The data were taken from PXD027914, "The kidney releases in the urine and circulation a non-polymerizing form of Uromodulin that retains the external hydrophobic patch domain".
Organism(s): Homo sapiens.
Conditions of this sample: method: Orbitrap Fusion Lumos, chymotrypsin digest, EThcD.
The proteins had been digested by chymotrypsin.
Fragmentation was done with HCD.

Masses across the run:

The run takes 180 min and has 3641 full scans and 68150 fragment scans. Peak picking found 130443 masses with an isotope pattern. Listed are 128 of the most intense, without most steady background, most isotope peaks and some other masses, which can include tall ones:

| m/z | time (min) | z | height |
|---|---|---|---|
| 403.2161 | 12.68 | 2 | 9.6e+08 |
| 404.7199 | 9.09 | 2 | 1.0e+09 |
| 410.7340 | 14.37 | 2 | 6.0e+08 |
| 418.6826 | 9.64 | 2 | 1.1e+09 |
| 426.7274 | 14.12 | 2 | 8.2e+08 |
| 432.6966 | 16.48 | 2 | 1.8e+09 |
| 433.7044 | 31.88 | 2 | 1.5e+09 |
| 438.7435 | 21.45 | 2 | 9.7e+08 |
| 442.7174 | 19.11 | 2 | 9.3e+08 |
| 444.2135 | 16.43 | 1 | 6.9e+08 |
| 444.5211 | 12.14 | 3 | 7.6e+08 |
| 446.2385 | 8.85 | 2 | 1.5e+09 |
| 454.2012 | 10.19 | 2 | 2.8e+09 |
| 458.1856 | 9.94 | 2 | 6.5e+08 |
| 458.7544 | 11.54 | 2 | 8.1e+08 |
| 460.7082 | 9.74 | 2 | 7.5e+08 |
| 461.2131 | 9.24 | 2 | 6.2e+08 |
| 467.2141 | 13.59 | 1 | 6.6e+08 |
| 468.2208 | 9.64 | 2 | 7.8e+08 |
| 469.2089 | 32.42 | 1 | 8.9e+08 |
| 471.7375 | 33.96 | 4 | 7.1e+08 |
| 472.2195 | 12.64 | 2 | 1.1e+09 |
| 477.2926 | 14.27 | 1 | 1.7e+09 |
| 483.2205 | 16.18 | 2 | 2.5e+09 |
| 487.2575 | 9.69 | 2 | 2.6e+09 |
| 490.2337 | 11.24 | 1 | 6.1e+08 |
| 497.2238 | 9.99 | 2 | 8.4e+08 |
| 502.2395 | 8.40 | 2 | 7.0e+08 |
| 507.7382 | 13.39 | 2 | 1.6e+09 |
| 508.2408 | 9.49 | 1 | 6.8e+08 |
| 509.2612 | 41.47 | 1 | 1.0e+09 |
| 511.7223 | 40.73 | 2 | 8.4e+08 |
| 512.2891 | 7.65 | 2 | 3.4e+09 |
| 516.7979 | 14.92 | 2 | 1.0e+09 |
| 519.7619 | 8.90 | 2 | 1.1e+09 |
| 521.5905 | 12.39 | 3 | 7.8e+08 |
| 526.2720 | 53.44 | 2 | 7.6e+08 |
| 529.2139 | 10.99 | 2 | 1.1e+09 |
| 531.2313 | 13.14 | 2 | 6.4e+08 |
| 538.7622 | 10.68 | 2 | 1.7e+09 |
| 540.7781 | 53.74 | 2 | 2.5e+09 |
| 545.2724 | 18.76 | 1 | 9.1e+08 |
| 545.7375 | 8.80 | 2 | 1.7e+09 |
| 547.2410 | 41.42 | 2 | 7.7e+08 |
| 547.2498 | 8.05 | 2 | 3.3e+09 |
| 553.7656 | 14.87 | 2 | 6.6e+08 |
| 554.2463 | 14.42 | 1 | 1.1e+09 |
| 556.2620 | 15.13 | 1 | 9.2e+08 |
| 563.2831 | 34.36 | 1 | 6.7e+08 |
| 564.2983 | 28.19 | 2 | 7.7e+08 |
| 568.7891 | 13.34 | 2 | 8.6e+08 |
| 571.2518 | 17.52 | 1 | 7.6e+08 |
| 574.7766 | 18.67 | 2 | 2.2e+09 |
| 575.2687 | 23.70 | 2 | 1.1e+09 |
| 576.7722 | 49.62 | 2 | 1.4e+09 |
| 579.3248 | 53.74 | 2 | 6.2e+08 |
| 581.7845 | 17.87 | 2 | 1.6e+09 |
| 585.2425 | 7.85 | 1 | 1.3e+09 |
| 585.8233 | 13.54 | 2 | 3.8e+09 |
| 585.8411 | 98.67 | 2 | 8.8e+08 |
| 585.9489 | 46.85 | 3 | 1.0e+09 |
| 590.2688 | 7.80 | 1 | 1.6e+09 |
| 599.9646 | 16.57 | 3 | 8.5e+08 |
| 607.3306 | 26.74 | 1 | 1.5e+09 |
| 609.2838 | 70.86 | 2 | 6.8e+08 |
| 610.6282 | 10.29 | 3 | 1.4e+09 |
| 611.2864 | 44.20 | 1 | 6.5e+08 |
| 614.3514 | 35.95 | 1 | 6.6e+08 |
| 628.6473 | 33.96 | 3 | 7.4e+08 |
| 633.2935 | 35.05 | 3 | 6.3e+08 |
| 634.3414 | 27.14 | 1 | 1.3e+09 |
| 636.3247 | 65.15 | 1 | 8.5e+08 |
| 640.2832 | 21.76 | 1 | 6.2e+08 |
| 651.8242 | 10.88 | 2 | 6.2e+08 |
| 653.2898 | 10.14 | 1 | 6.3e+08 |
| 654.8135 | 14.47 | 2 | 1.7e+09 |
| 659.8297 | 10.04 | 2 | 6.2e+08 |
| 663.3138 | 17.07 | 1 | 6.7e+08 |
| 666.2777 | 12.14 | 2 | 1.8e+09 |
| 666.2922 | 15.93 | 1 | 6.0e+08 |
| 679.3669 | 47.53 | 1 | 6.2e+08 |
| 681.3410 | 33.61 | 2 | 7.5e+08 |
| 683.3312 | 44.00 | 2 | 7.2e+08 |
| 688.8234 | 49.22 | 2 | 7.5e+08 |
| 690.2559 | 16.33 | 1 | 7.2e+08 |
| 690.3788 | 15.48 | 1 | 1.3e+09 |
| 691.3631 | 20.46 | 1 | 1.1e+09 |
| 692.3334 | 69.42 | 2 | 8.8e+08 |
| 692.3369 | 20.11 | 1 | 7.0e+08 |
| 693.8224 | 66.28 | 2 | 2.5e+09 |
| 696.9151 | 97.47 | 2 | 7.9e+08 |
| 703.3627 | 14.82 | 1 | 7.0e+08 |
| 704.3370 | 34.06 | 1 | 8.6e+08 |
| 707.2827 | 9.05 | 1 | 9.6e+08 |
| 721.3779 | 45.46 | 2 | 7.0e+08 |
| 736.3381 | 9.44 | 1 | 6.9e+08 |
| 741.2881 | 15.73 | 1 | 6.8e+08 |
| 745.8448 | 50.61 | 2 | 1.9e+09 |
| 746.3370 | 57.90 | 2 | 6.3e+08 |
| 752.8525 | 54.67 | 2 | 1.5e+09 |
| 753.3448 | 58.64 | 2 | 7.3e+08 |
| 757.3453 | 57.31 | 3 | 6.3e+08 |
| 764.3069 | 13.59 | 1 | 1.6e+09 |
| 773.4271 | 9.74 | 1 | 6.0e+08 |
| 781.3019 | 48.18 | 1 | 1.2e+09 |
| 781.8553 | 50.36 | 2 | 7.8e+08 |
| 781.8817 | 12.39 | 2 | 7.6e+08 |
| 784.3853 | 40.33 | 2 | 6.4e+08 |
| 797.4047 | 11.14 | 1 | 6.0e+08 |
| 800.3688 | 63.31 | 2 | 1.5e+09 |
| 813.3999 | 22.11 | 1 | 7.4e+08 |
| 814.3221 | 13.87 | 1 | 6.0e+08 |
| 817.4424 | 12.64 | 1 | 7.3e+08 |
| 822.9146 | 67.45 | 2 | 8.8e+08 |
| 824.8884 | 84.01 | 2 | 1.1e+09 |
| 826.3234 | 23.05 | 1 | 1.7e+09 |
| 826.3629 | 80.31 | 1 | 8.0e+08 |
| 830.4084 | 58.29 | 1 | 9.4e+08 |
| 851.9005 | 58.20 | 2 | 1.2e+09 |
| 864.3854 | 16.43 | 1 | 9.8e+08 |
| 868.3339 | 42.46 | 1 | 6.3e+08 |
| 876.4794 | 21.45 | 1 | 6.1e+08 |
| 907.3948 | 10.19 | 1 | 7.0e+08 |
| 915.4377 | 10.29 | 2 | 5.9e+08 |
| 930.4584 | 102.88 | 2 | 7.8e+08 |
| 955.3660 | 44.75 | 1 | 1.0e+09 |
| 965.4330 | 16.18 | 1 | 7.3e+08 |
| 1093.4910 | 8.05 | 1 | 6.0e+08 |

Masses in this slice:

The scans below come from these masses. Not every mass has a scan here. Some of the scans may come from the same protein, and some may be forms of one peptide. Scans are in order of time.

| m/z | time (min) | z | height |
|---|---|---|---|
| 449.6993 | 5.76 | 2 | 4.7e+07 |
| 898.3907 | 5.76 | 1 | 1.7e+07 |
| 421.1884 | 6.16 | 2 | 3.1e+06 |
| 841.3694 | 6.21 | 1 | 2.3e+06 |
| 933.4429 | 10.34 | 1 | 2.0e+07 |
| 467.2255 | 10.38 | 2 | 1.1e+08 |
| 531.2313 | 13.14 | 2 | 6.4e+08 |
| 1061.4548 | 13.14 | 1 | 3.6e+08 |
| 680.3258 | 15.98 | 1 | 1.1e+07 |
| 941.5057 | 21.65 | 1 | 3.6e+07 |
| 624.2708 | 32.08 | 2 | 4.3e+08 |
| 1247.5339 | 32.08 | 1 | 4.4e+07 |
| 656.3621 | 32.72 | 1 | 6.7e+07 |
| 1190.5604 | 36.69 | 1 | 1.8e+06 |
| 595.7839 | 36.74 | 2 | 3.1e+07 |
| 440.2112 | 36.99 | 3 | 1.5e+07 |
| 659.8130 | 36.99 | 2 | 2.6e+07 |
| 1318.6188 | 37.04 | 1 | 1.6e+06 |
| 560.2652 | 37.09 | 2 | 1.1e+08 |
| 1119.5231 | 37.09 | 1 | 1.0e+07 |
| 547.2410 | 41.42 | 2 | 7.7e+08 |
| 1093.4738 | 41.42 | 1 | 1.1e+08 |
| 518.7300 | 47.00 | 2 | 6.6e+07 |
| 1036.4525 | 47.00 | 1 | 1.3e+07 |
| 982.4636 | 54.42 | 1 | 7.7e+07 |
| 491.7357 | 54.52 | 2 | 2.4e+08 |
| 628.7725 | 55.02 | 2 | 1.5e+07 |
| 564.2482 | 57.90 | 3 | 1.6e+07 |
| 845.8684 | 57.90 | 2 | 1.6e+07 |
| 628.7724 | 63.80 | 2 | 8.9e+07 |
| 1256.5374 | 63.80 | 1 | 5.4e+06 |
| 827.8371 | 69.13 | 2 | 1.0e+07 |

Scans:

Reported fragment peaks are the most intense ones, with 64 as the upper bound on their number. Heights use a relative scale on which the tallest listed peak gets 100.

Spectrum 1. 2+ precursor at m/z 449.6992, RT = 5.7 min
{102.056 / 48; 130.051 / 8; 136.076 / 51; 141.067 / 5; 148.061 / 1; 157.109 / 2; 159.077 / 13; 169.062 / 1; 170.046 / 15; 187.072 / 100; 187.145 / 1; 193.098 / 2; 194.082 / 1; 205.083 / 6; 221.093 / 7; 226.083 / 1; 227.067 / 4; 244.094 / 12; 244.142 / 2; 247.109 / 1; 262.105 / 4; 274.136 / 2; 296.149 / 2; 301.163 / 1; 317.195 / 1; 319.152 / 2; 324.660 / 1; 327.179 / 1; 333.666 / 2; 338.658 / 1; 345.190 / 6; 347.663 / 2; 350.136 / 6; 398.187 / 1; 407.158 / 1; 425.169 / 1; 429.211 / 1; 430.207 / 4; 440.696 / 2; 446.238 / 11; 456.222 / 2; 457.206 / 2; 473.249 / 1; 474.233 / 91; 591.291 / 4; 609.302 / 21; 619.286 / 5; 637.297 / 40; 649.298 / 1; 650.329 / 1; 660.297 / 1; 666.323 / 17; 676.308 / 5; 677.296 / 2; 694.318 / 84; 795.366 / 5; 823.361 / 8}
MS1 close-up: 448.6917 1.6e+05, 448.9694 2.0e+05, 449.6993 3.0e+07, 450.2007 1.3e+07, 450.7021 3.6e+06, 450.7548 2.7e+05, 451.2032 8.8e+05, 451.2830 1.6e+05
Top hit: RSTEYGEG
Est. probability: 0.99
Peaks accounted for:
y2: 205.083
y3: 262.105
y4: 425.169
b2: 244.142
b3: 345.190
b4: 474.233
b5: 637.297
b5^2: 319.152
b6: 694.318
b6^2: 347.663
b7: 823.361
y2-H2O: 187.072
y3-H2O: 244.094
y4-H2O: 407.158
b3-H2O: 327.179
b4-H2O: 456.222
b4-NH3: 457.206
b5-H2O: 619.286
b6-H2O: 676.308
b6-NH3: 677.296
b6-H2O^2: 338.658
a3: 317.195
a4: 446.238
a5: 609.302
a6: 666.323
a7: 795.366
parent-H2O^2: 440.696
internal YG-CO: 193.098
internal YG: 221.093
internal EYG: 350.136
immonium E: 102.056
immonium Y: 136.076

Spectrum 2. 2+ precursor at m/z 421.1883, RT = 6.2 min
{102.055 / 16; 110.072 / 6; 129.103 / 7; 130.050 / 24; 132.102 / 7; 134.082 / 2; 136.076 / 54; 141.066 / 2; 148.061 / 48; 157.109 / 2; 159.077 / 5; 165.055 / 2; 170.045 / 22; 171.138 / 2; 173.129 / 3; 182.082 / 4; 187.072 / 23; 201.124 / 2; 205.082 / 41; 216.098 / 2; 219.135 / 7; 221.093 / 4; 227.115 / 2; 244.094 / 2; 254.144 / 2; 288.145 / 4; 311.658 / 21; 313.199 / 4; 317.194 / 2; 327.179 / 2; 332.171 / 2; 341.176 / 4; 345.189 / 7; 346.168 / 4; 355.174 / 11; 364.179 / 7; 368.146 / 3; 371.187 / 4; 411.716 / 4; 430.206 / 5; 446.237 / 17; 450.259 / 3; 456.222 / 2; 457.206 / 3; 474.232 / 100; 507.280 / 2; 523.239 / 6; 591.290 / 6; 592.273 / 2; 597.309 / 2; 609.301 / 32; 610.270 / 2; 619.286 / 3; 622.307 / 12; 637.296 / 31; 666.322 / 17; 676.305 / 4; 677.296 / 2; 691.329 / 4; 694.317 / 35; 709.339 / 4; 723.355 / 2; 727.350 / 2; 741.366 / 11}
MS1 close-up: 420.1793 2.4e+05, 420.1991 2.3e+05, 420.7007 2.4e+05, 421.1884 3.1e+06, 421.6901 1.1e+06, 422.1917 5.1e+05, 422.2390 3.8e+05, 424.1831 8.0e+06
Against scan 1, the neutral mass is about 57.02 Da lighter. Recurring here: that scan's b3, b4, b5 and b6. Shifted by that mass: that scan's y2 to 148.061 (y1 here), y3 to 205.082 (y2 here), y4 to 368.146 (y3 here).
Top hit: RSTEYGE
Est. probability: 0.98
Peaks accounted for:
y1: 148.061
y2: 205.082
y3: 368.146
b3: 345.189
b4: 474.232
b5: 637.296
b6: 694.317
y1-H2O: 130.050
y2-H2O: 187.072
b2-NH3: 227.115
b3-H2O: 327.179
b4-H2O: 456.222
b4-NH3: 457.206
b5-H2O: 619.286
b6-H2O: 676.305
b6-NH3: 677.296
a3: 317.194
a4: 446.237
a5: 609.301
a6: 666.322
internal YG: 221.093
immonium E: 102.055
immonium Y: 136.076

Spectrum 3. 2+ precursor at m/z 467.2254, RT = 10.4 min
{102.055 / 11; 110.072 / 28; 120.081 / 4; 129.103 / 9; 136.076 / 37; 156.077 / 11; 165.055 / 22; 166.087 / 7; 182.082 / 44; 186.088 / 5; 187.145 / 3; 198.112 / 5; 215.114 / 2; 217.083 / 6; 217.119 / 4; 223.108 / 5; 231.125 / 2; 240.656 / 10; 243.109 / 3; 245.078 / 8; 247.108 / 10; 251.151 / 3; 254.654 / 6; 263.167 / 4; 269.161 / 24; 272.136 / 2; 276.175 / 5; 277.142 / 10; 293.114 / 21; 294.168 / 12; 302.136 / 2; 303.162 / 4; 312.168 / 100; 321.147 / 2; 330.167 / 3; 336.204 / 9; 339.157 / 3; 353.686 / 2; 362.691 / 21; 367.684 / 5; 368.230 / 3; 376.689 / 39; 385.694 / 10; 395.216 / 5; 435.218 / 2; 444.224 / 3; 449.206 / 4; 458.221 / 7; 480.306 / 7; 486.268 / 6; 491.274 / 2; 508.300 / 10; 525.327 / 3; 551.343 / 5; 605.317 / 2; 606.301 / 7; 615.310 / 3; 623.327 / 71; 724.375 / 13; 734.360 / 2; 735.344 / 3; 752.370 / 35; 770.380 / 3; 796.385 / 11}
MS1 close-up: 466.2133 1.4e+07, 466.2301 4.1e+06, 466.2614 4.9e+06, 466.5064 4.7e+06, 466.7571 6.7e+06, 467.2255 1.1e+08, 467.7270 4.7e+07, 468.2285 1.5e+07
Top hit: HRTLDEY
Est. probability: 0.99
Peaks accounted for:
y1: 182.082
y6: 796.385
b2: 294.168
b3: 395.216
b4: 508.300
b4^2: 254.654
b5: 623.327
b5^2: 312.168
b6: 752.370
b6^2: 376.689
y2-H2O: 293.114
b2-NH3: 277.142
b4-NH3: 491.274
b5-H2O: 605.317
b5-NH3: 606.301
b5-H2O^2: 303.162
b6-H2O: 734.360
b6-NH3: 735.344
b6-H2O^2: 367.684
a4: 480.306
a6: 724.375
parent-H2O^2: 458.221
internal DE-CO: 217.083
internal DE: 245.078
internal TLD: 330.167
internal RTLD: 486.268
immonium E: 102.055
immonium H: 110.072
immonium Y: 136.076

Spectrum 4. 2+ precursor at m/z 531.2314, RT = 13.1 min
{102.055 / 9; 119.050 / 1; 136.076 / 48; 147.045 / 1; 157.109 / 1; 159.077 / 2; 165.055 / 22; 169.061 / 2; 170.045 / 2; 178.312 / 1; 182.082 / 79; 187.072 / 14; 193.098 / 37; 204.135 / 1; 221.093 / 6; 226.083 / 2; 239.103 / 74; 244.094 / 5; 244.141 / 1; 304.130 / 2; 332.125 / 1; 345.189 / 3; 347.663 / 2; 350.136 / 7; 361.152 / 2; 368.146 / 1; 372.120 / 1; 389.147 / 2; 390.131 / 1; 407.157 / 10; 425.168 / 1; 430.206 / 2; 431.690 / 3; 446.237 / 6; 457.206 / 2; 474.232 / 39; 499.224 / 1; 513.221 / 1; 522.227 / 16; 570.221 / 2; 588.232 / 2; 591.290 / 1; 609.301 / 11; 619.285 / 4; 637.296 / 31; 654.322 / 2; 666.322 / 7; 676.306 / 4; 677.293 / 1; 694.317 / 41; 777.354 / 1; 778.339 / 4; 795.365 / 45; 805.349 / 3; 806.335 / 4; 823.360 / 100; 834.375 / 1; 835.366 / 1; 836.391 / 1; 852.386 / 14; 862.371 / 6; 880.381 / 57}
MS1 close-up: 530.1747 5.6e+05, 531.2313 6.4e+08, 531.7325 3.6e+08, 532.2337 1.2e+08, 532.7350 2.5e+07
Compared with scan 1, the neutral mass is about 163.06 Da heavier. The peaks in common include scan 1's b2, b3, b4, b5, b6, b6^2 and b7. Shifted by that mass: scan 1's y2 to 368.146 (y3 here), y3 to 425.168 (y4 here), y4 to 588.232 (y5 here).
Top hit: RSTEYGEGY
Est. probability: 0.99
Peaks accounted for:
y1: 182.082
y2: 239.103
y3: 368.146
y4: 425.168
y5: 588.232
b2: 244.141
b3: 345.189
b4: 474.232
b5: 637.296
b6: 694.317
b6^2: 347.663
b7: 823.360
b8: 880.381
y2-H2O: 221.093
y3-H2O: 350.136
y4-H2O: 407.157
y5-H2O: 570.221
b4-NH3: 457.206
b5-H2O: 619.285
b6-H2O: 676.306
b6-NH3: 677.293
b7-H2O: 805.349
b7-NH3: 806.335
b8-H2O: 862.371
b8-H2O^2: 431.690
a4: 446.237
a5: 609.301
a6: 666.322
a7: 795.365
a8: 852.386
parent-H2O^2: 522.227
internal GE-CO: 159.077
internal GE-H2O: 169.061
internal GE: 187.072
internal GEG-H2O: 226.083
internal GEG: 244.094
immonium E: 102.055
immonium Y: 136.076

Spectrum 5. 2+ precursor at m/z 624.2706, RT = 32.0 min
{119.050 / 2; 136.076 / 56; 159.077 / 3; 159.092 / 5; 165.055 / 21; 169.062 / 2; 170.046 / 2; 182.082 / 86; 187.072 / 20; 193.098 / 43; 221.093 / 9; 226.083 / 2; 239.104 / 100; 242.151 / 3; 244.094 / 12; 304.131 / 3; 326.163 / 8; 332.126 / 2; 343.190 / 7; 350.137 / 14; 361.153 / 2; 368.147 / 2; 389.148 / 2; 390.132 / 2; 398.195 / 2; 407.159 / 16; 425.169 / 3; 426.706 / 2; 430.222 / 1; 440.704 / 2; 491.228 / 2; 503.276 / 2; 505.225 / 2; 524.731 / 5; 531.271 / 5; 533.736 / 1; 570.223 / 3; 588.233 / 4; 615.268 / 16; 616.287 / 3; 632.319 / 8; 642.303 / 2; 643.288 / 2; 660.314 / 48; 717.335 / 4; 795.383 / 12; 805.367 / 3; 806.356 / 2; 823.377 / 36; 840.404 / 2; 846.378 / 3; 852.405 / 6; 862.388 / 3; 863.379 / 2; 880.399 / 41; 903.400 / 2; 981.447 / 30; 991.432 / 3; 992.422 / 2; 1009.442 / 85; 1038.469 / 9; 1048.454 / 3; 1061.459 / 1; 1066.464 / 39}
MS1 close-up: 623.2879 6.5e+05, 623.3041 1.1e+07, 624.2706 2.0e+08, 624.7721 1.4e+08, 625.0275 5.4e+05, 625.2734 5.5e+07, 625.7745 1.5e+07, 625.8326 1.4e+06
Relative to scan 4, the neutral mass is about 186.08 Da heavier. Recurring here: that scan's y1, y2, y3, y4 and y5. Moved by the same mass: scan 4's b2 to 430.222 (b3 here), b3 to 531.271 (b4 here), b4 to 660.314 (b5 here), b5 to 823.377 (b6 here), b6 to 880.399 (b7 here).
Top hit: WRSTEYGEGY
Est. probability: 0.99
Peaks accounted for:
y1: 182.082
y2: 239.104
y3: 368.147
y4: 425.169
y5: 588.233
y9: 1061.459
b2: 343.190
b3: 430.222
b4: 531.271
b5: 660.314
b6: 823.377
b7: 880.399
b7^2: 440.704
b8: 1009.442
b8^2: 505.225
b9: 1066.464
b9^2: 533.736
y2-H2O: 221.093
y3-H2O: 350.137
y4-H2O: 407.159
y5-H2O: 570.223
b2-NH3: 326.163
b5-H2O: 642.303
b5-NH3: 643.288
b6-H2O: 805.367
b6-NH3: 806.356
b7-H2O: 862.388
b7-NH3: 863.379
b8-H2O: 991.432
b8-NH3: 992.422
b9-H2O: 1048.454
b9-H2O^2: 524.731
a4: 503.276
a5: 632.319
a6: 795.383
a7: 852.405
a8: 981.447
a9: 1038.469
parent-H2O^2: 615.268
internal GE-CO: 159.077
internal GE-H2O: 169.062
internal GE: 187.072
internal GEG-H2O: 226.083
internal GEG: 244.094
immonium Y: 136.076
immonium W: 159.092

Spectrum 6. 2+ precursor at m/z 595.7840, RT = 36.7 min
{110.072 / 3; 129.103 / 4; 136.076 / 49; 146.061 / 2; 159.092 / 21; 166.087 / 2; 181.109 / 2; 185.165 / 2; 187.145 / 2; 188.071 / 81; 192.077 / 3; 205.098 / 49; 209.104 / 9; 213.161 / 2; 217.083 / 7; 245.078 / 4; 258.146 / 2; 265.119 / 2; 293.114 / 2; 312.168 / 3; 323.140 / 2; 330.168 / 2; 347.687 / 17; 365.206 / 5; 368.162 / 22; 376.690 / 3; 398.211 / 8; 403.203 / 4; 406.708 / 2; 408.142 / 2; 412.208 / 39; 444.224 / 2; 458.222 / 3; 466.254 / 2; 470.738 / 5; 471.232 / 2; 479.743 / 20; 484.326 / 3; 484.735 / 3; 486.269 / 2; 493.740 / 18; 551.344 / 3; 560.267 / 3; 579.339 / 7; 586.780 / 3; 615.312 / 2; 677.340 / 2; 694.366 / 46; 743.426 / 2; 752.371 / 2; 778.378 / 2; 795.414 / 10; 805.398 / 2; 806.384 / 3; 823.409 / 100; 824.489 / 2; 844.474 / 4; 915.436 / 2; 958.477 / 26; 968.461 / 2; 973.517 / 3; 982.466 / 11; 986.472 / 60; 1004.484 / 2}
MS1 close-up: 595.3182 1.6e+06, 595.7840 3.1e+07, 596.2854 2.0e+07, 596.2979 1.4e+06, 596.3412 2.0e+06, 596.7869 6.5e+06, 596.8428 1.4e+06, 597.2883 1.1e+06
Top hit: AHRTLDEYW
Est. probability: 0.99
Peaks accounted for:
y1: 205.098
y2: 368.162
y7: 982.466
y8^2: 560.267
b2: 209.104
b3: 365.206
b4: 466.254
b5: 579.339
b6: 694.366
b6^2: 347.687
b7: 823.409
b7^2: 412.208
b8: 986.472
b8^2: 493.740
b6-NH3: 677.340
b7-H2O: 805.398
b7-NH3: 806.384
b7-H2O^2: 403.203
b8-H2O: 968.461
b8-H2O^2: 484.735
a2: 181.109
a5: 551.344
a7: 795.414
a8: 958.477
parent-H2O^2: 586.780
internal DE-CO: 217.083
internal DE: 245.078
internal EY-CO: 265.119
internal EY: 293.114
internal TLD: 330.168
internal DEY: 408.142
internal RTLD: 486.269
immonium H: 110.072
immonium Y: 136.076
immonium W: 159.092

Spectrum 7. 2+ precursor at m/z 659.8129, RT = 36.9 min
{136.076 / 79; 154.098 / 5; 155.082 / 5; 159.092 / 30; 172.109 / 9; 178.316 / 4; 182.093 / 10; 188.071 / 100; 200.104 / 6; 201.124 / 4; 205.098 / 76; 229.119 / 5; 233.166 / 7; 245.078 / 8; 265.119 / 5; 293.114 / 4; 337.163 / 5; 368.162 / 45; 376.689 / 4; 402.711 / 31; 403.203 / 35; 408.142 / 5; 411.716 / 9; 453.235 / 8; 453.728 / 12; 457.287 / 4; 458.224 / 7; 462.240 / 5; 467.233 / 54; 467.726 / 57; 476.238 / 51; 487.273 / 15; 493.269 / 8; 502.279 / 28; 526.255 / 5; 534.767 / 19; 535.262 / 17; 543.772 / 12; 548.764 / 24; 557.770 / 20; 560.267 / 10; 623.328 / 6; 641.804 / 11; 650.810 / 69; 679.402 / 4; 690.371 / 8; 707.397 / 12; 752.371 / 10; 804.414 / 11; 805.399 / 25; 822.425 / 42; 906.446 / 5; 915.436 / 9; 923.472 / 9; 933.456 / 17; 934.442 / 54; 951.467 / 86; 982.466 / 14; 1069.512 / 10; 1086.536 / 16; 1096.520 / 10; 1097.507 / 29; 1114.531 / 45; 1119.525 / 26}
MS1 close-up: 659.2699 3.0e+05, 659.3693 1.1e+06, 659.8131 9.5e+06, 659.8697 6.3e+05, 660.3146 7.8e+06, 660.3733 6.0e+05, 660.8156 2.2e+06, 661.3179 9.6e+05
Compared with scan 6, this peptide measures about 128.06 Da heavier. The peaks in common include that scan's y1, y2, y7 and y8^2. Shifted by that mass, divided by the ion's charge: scan 6's b2 to 337.163 (b3 here), b3 to 493.269 (b4 here), b5 to 707.397 (b6 here), b6 to 822.425 (b7 here), b6^2 to 411.716 (b7^2 here).
Top hit: QAHRTLDEYW
Est. probability: 0.99
Peaks accounted for:
y1: 205.098
y2: 368.162
y7: 982.466
y8: 1119.525
y8^2: 560.267
b2: 200.104
b3: 337.163
b4: 493.269
b6: 707.397
b7: 822.425
b7^2: 411.716
b8: 951.467
b8^2: 476.238
b9: 1114.531
b9^2: 557.770
b2-H2O: 182.093
b6-NH3: 690.371
b7-H2O: 804.414
b7-NH3: 805.399
b7-H2O^2: 402.711
b7-NH3^2: 403.203
b8-H2O: 933.456
b8-NH3: 934.442
b8-H2O^2: 467.233
b8-NH3^2: 467.726
b9-H2O: 1096.520
b9-NH3: 1097.507
b9-H2O^2: 548.764
a2: 172.109
a6: 679.402
a8: 923.472
a9: 1086.536
parent-H2O^2: 650.810
internal LD-CO: 201.124
internal LD: 229.119
internal DE: 245.078
internal EY-CO: 265.119
internal EY: 293.114
internal DEY: 408.142
immonium Y: 136.076
immonium W: 159.092

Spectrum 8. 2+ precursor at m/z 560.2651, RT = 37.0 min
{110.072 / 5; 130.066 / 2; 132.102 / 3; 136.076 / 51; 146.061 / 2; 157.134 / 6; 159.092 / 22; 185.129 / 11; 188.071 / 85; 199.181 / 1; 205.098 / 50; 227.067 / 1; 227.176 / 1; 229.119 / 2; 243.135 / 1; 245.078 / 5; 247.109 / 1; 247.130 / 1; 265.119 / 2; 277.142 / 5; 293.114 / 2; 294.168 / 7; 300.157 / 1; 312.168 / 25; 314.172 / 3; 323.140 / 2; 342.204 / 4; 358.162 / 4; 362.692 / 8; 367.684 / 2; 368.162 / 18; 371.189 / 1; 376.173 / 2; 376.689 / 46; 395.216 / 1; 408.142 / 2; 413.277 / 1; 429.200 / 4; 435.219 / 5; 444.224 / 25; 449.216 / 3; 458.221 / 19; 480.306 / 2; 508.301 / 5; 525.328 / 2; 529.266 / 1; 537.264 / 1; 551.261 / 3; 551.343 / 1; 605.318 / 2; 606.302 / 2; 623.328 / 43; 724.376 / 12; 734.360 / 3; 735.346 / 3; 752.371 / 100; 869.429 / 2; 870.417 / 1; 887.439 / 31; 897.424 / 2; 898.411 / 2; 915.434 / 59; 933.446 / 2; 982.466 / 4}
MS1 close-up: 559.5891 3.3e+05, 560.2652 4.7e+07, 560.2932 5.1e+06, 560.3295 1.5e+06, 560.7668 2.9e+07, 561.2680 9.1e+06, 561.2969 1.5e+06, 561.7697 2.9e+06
Against scan 6, the neutral mass is about 71.04 Da lighter. Recurring here: that scan's y1, y2 and y7. Shifted by that mass, divided by the ion's charge: that scan's b3 to 294.168 (b2 here), b4 to 395.216 (b3 here), b5 to 508.301 (b4 here), b6 to 623.328 (b5 here), b6^2 to 312.168 (b5^2 here).
Top hit: HRTLDEYW
Est. probability: 0.99
Peaks accounted for:
y1: 205.098
y2: 368.162
y7: 982.466
b2: 294.168
b3: 395.216
b4: 508.301
b5: 623.328
b5^2: 312.168
b6: 752.371
b6^2: 376.689
b7: 915.434
b7^2: 458.221
b2-NH3: 277.142
b5-H2O: 605.318
b5-NH3: 606.302
b6-H2O: 734.360
b6-NH3: 735.346
b6-H2O^2: 367.684
b7-H2O: 897.424
b7-NH3: 898.411
b7-H2O^2: 449.216
a4: 480.306
a6: 724.376
a7: 887.439
parent-H2O^2: 551.261
internal DE-H2O: 227.067
internal LD: 229.119
internal DE: 245.078
internal EY-CO: 265.119
internal EY: 293.114
internal LDE: 358.162
internal DEY: 408.142
immonium H: 110.072
immonium Y: 136.076
immonium W: 159.092

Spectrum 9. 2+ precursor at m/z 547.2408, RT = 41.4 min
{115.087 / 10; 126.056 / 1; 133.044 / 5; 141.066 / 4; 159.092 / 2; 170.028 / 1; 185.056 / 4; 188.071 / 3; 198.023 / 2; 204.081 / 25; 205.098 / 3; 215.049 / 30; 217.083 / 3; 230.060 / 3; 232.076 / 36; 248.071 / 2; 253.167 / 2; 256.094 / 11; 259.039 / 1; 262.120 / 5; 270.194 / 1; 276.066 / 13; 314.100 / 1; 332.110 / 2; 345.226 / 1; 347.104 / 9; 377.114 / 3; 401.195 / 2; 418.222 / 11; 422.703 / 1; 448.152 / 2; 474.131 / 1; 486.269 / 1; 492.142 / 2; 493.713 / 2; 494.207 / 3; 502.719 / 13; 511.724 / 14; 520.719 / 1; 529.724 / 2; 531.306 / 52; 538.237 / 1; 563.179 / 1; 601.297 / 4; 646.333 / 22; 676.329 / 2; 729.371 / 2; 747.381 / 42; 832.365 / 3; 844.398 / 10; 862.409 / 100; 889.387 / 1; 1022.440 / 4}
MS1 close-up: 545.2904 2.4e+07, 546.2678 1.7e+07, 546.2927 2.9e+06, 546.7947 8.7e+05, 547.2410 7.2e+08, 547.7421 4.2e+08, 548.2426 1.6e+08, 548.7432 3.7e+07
Top hit: AC(+57.02)DTDLRGW
Est. probability: 0.99
Peaks accounted for:
y1: 205.098
y2: 262.120
y3: 418.222
y4: 531.306
y5: 646.333
y6: 747.381
y7: 862.409
y8: 1022.440
y8^2: 511.724
b2: 232.076
b3: 347.104
b4: 448.152
b5: 563.179
b7: 832.365
b8: 889.387
y3-NH3: 401.195
y6-H2O: 729.371
y7-H2O: 844.398
y7-H2O^2: 422.703
y8-H2O^2: 502.719
a2: 204.081
parent-H2O^2: 538.237
internal DT: 217.083
internal C(+57.02)D-CO: 248.071
internal LR: 270.194
internal C(+57.02)D: 276.066
internal DTD-H2O: 314.100
internal DTD: 332.110
internal C(+57.02)DT: 377.114
internal TDLR: 486.269
internal C(+57.02)DTD: 492.142
immonium C(cam): 133.044
immonium W: 159.092

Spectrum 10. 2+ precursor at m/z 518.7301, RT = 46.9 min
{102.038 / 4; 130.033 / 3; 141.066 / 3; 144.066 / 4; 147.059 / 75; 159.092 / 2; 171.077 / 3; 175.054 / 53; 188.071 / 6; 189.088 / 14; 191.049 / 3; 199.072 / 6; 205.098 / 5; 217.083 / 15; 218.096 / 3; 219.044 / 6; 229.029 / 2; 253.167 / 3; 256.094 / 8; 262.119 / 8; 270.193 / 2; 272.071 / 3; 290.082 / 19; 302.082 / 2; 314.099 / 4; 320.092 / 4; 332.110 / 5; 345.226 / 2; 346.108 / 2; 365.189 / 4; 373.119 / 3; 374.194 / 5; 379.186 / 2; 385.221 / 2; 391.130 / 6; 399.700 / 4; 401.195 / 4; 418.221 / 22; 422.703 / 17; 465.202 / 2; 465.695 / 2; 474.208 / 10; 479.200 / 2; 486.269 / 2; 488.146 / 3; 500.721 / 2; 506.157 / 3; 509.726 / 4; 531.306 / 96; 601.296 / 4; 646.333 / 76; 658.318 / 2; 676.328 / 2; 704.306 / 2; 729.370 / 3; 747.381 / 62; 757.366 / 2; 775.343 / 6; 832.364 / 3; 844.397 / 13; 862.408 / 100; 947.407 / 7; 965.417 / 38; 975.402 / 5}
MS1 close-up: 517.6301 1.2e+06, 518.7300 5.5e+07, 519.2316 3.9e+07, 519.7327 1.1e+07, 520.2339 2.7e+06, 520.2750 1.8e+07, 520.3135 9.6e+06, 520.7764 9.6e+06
Relative to scan 9, the neutral mass is about 57.02 Da lighter. Recurring here: scan 9's y1, y2, y3, y4, y5, y6 and y7. Shifted by that mass: that scan's b2 to 175.054, b3 to 290.082, b4 to 391.130, b5 to 506.157, b7 to 775.343.
Top hit: ACDTDLRGW
Est. probability: 0.99
Peaks accounted for:
y1: 205.098
y2: 262.119
y3: 418.221
y4: 531.306
y5: 646.333
y6: 747.381
y6^2: 374.194
y7: 862.408
y8: 965.417
b2: 175.054
b3: 290.082
b4: 391.130
b5: 506.157
b7: 775.343
b8: 832.364
y3-NH3: 401.195
y6-H2O: 729.370
y6-H2O^2: 365.189
y7-H2O: 844.397
y7-H2O^2: 422.703
y8-H2O: 947.407
y8-H2O^2: 474.208
b3-H2O: 272.071
b4-H2O: 373.119
b5-H2O: 488.146
a2: 147.059
parent-H2O^2: 509.726
internal DT-CO: 189.088
internal CD-CO: 191.049
internal DT-H2O: 199.072
internal DT: 217.083
internal CD: 219.044
internal LR: 270.193
internal CDT-H2O: 302.082
internal DTD-H2O: 314.099
internal CDT: 320.092
internal DTD: 332.110
internal DLR: 385.221
internal TDLR: 486.269
immonium W: 159.092

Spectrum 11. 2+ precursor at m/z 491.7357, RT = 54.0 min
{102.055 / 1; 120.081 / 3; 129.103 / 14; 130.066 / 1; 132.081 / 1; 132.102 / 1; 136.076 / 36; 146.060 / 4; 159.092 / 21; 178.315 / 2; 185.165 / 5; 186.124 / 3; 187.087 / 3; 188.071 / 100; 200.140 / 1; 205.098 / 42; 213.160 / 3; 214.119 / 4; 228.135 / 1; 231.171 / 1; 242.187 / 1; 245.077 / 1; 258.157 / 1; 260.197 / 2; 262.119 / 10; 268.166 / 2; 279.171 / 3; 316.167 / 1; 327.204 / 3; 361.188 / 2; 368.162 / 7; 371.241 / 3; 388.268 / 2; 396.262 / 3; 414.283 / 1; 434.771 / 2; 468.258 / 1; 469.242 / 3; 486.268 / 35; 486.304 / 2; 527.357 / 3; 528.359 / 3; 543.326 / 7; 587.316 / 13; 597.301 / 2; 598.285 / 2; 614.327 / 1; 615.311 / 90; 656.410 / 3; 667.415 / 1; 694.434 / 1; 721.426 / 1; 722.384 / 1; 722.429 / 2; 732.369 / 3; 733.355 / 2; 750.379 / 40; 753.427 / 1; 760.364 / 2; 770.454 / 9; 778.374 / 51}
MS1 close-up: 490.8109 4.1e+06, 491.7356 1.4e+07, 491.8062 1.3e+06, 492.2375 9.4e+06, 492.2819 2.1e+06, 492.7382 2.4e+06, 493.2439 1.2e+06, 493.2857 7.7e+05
Compared with scan 8, this peptide measures about 137.06 Da lighter. The peaks in common include scan 8's y1 and y2. Moved by the same mass: scan 8's b3 to 258.157 (b2 here), b4 to 371.241 (b3 here), b5 to 486.268 (b4 here), b6 to 615.311 (b5 here), b7 to 778.374 (b6 here).
Top hit: RTLDEYW
Est. probability: 0.99
Peaks accounted for:
y1: 205.098
y2: 368.162
b2: 258.157
b3: 371.241
b4: 486.268
b5: 615.311
b6: 778.374
y1-H2O: 187.087
b4-H2O: 468.258
b4-NH3: 469.242
b5-H2O: 597.301
b5-NH3: 598.285
b6-H2O: 760.364
a5: 587.316
a6: 750.379
internal DE: 245.077
immonium E: 102.055
immonium Y: 136.076
immonium W: 159.092

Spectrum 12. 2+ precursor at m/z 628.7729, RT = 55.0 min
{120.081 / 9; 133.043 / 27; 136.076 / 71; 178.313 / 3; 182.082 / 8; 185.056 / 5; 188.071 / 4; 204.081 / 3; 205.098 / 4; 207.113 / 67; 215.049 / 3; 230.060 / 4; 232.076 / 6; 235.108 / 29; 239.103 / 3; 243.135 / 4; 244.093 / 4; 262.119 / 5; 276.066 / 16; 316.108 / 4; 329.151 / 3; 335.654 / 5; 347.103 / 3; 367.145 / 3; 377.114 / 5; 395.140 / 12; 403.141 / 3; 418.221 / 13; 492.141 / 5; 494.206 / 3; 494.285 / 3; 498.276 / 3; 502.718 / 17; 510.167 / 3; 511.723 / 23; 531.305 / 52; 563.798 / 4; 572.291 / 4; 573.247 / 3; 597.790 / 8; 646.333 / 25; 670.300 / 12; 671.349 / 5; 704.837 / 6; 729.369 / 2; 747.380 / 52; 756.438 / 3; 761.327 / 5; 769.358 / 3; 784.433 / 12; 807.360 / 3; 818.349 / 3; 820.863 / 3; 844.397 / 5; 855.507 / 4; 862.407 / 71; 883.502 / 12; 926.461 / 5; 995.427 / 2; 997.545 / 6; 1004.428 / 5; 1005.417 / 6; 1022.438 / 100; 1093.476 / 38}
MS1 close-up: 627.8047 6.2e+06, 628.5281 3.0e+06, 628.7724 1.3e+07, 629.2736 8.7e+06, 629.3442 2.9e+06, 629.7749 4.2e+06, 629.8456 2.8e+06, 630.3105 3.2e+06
Against scan 9, this peptide measures about 163.06 Da heavier. Shared peaks include that scan's y2, y3, y4, y5, y6, y7, y8 and y8^2. Moved by the same mass: scan 9's b2 to 395.140 (b3 here), b3 to 510.167 (b4 here), b7 to 995.427 (b8 here).
Top hit: YAC(+57.02)DTDLRGW
Est. probability: 0.99
Peaks accounted for:
y1: 205.098
y2: 262.119
y3: 418.221
y4: 531.305
y5: 646.333
y6: 747.380
y7: 862.407
y8: 1022.438
y8^2: 511.723
y9: 1093.476
b2: 235.108
b3: 395.140
b4: 510.167
b8: 995.427
y6-H2O: 729.369
y7-H2O: 844.397
y8-H2O: 1004.428
y8-NH3: 1005.417
y8-H2O^2: 502.718
a2: 207.113
a3: 367.145
internal AC(+57.02)-CO: 204.081
internal AC(+57.02): 232.076
internal C(+57.02)D: 276.066
internal AC(+57.02)D: 347.103
internal C(+57.02)DT: 377.114
internal C(+57.02)DTD: 492.141
immonium C(cam): 133.043
immonium Y: 136.076

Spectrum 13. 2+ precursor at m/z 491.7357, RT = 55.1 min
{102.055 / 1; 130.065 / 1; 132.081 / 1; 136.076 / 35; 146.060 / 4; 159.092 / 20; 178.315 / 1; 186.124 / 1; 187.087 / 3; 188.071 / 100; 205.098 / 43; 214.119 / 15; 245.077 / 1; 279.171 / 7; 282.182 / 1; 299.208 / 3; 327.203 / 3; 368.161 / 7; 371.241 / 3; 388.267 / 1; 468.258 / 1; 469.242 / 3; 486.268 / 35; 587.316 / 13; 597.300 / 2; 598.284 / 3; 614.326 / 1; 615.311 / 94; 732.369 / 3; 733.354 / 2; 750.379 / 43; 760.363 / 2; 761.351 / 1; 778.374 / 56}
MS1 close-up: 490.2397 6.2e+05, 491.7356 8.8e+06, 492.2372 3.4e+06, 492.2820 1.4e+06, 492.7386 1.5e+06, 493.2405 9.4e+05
The same precursor as scan 11. Shared peaks include that scan's b3, b4, b5, b6, y1 and y2.
Top hit: RTLDEYW
Est. probability: 0.99
Peaks accounted for:
y1: 205.098
y2: 368.161
b3: 371.241
b4: 486.268
b5: 615.311
b6: 778.374
y1-H2O: 187.087
b4-H2O: 468.258
b4-NH3: 469.242
b5-H2O: 597.300
b5-NH3: 598.284
b6-H2O: 760.363
b6-NH3: 761.351
a5: 587.316
a6: 750.379
internal DE: 245.077
immonium E: 102.055
immonium Y: 136.076
immonium W: 159.092

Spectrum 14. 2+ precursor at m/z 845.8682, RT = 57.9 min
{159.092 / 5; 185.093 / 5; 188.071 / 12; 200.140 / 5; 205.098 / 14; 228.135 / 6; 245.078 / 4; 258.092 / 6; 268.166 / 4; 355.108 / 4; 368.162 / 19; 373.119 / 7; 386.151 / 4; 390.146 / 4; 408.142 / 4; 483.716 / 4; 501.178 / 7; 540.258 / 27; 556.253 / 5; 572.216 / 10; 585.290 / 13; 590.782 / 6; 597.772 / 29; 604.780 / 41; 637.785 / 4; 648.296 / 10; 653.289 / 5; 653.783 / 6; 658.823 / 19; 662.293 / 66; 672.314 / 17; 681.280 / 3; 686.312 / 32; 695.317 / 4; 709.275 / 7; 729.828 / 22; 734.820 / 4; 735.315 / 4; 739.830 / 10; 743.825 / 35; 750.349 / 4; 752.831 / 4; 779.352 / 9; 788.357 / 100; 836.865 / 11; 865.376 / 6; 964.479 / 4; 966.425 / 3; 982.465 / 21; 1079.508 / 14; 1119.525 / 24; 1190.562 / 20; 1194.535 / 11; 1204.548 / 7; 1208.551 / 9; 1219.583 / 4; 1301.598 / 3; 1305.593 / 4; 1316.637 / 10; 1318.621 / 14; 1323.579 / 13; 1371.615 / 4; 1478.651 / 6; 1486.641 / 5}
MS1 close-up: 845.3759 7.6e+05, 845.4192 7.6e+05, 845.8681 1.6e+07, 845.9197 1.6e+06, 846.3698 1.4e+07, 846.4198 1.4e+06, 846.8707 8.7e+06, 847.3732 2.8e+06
Relative to scan 7, the neutral mass is about 372.11 Da heavier. The peaks in common include that scan's y1, y2, y7 and y8. Moved by the same mass: that scan's b2 to 572.216 (b5 here), b3 to 709.275 (b6 here), b4 to 865.376 (b7 here), b6 to 1079.508 (b9 here), b7 to 1194.535 (b10 here).
Top hit: DPC(+57.02)QAHRTLDEYW
Est. probability: 0.99
Peaks accounted for:
y1: 205.098
y2: 368.162
y7: 982.465
y8: 1119.525
y9: 1190.562
y10: 1318.621
y11: 1478.651
y11^2: 739.830
y12^2: 788.357
b3: 373.119
b4: 501.178
b5: 572.216
b6: 709.275
b7: 865.376
b8: 966.425
b8^2: 483.716
b9: 1079.508
b9^2: 540.258
b10: 1194.535
b10^2: 597.772
b11: 1323.579
b11^2: 662.293
b12: 1486.641
b12^2: 743.825
y10-NH3: 1301.598
y12-H2O^2: 779.352
b3-H2O: 355.108
b11-H2O^2: 653.289
b11-NH3^2: 653.783
b12-H2O^2: 734.820
b12-NH3^2: 735.315
a2: 185.093
a6: 681.280
parent-H2O^2: 836.865
internal DE: 245.078
internal PC(+57.02): 258.092
internal PC(+57.02)Q: 386.151
internal DEY: 408.142
internal PC(+57.02)QAHR: 750.349
immonium W: 159.092

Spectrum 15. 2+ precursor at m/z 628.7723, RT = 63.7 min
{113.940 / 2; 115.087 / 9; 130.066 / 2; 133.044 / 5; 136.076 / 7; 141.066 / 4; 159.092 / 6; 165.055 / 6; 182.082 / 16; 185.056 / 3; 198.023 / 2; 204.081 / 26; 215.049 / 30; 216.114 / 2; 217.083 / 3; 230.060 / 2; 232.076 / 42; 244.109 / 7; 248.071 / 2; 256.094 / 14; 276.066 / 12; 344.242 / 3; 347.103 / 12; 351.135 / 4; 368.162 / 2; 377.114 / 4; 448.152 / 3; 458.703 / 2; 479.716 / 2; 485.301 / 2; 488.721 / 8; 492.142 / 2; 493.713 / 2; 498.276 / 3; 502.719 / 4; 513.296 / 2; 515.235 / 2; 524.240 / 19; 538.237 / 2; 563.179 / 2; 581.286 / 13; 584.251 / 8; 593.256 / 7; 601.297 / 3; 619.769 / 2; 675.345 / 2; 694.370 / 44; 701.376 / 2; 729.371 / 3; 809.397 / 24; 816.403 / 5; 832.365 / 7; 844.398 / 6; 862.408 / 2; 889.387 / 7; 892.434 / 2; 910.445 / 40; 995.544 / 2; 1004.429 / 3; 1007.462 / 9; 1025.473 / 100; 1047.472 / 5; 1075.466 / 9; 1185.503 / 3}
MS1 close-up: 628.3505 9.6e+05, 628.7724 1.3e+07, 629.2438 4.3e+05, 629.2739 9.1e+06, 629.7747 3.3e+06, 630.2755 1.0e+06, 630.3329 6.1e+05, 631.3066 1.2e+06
Against scan 9, the neutral mass is about 163.06 Da heavier. Recurring here: that scan's b2, b3, b4, b5, b7 and b8. Shifted by that mass: scan 9's y1 to 368.162 (y2 here), y3 to 581.286 (y4 here), y4 to 694.370 (y5 here), y5 to 809.397 (y6 here), y6 to 910.445 (y7 here).
Top hit: AC(+57.02)DTDLRGWY
Est. probability: 0.99
Peaks accounted for:
y1: 182.082
y2: 368.162
y4: 581.286
y5: 694.370
y6: 809.397
y7: 910.445
y8: 1025.473
y9: 1185.503
y9^2: 593.256
b2: 232.076
b3: 347.103
b4: 448.152
b5: 563.179
b7: 832.365
b8: 889.387
b9: 1075.466
b9^2: 538.237
y7-H2O: 892.434
y8-H2O: 1007.462
y9-H2O^2: 584.251
a2: 204.081
a9: 1047.472
parent-H2O^2: 619.769
internal GW-CO: 216.114
internal DT: 217.083
internal GW: 244.109
internal C(+57.02)D-CO: 248.071
internal C(+57.02)D: 276.066
internal C(+57.02)DT: 377.114
internal C(+57.02)DTD: 492.142
internal LRGW: 513.296
immonium C(cam): 133.044
immonium Y: 136.076
immonium W: 159.092

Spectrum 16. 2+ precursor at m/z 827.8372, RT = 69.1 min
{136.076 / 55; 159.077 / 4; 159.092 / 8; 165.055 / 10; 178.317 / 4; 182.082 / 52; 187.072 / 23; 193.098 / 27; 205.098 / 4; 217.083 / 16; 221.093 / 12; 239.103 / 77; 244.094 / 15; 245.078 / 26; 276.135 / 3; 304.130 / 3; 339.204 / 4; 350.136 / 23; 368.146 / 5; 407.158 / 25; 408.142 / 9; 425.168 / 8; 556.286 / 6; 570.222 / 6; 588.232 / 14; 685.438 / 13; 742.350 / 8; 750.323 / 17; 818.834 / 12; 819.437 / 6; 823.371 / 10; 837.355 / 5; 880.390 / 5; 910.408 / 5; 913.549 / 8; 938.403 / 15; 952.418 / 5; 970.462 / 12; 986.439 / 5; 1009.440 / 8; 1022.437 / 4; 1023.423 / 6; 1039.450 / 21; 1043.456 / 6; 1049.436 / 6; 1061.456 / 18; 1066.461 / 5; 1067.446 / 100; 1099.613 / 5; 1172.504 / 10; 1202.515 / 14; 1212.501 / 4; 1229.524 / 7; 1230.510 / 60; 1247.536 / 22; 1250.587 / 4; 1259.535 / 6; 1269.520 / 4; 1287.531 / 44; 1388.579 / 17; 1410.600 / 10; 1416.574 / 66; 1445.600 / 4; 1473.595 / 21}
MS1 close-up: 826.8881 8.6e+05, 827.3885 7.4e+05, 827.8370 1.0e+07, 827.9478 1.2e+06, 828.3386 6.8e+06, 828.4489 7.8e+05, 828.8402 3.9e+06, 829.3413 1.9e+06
Compared with scan 5, this peptide measures about 407.13 Da heavier. The peaks in common include scan 5's y1, y2, y3, y4, y5 and y9. Moved by the same mass: that scan's b2 to 750.323 (b5 here), b3 to 837.355 (b6 here), b4 to 938.403 (b7 here), b5 to 1067.446 (b8 here), b6 to 1230.510 (b9 here).
Top hit: DEYWRSTEYGEGY
Est. probability: 0.99
Peaks accounted for:
y1: 182.082
y2: 239.103
y3: 368.146
y4: 425.168
y5: 588.232
y9: 1061.456
y10: 1247.536
y11: 1410.600
b2: 245.078
b3: 408.142
b5: 750.323
b6: 837.355
b7: 938.403
b8: 1067.446
b9: 1230.510
b10: 1287.531
b11: 1416.574
b12: 1473.595
y2-H2O: 221.093
y3-H2O: 350.136
y4-H2O: 407.158
y5-H2O: 570.222
y9-H2O: 1043.456
y10-H2O: 1229.524
b8-H2O: 1049.436
b9-H2O: 1212.501
b10-H2O: 1269.520
a2: 217.083
a7: 910.408
a8: 1039.450
a9: 1202.515
a10: 1259.535
a11: 1388.579
a12: 1445.600
parent-H2O^2: 818.834
internal GE-CO: 159.077
internal GE: 187.072
internal GEG: 244.094
immonium Y: 136.076
immonium W: 159.092

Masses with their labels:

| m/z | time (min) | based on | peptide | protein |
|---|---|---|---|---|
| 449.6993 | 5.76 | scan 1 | RSTEYGEG | UMOD |
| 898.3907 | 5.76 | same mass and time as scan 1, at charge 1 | RSTEYGEG | UMOD |
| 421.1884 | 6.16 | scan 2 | RSTEYGE | UMOD |
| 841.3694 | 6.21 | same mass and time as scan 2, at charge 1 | RSTEYGE | UMOD |
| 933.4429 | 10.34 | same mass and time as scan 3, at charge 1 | HRTLDEY | UMOD |
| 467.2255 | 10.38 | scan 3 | HRTLDEY | UMOD |
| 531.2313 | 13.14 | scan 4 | RSTEYGEGY | UMOD |
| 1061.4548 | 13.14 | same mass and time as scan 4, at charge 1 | RSTEYGEGY | UMOD |
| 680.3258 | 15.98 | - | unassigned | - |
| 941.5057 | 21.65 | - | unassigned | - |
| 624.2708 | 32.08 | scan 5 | WRSTEYGEGY | UMOD |
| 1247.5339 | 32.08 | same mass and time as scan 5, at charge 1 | WRSTEYGEGY | UMOD |
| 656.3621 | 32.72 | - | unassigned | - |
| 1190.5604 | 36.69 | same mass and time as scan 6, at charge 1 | AHRTLDEYW | UMOD |
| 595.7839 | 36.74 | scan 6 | AHRTLDEYW | UMOD |
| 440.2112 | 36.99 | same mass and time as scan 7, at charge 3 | QAHRTLDEYW | UMOD |
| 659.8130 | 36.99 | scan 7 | QAHRTLDEYW | UMOD |
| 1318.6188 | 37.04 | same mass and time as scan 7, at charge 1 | QAHRTLDEYW | UMOD |
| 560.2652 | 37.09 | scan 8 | HRTLDEYW | UMOD |
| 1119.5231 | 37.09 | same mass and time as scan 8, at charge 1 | HRTLDEYW | UMOD |
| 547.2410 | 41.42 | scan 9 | AC(+57.02)DTDLRGW | UMOD |
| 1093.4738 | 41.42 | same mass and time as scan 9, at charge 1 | AC(+57.02)DTDLRGW | UMOD |
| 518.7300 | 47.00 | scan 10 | ACDTDLRGW | UMOD |
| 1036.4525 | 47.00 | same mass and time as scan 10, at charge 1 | ACDTDLRGW | UMOD |
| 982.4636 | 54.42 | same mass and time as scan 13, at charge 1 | RTLDEYW | UMOD |
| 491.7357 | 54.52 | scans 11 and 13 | RTLDEYW | UMOD |
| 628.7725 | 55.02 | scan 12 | YAC(+57.02)DTDLRGW | UMOD |
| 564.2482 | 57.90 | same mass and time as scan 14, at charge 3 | DPC(+57.02)QAHRTLDEYW | UMOD |
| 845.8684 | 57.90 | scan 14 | DPC(+57.02)QAHRTLDEYW | UMOD |
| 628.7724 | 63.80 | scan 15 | AC(+57.02)DTDLRGWY | UMOD |
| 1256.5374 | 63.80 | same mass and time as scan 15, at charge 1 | AC(+57.02)DTDLRGWY | UMOD |
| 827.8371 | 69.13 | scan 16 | DEYWRSTEYGEGY | UMOD |

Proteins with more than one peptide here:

- Scans 1, 2, 3, 4, 5, 6, 7, 8, 9, 10, 11, 12, 13, 14, 15 and 16: 14 peptides of Uromodulin (UMOD, P07911). These scans cover residues 172-203 of its 640 residues.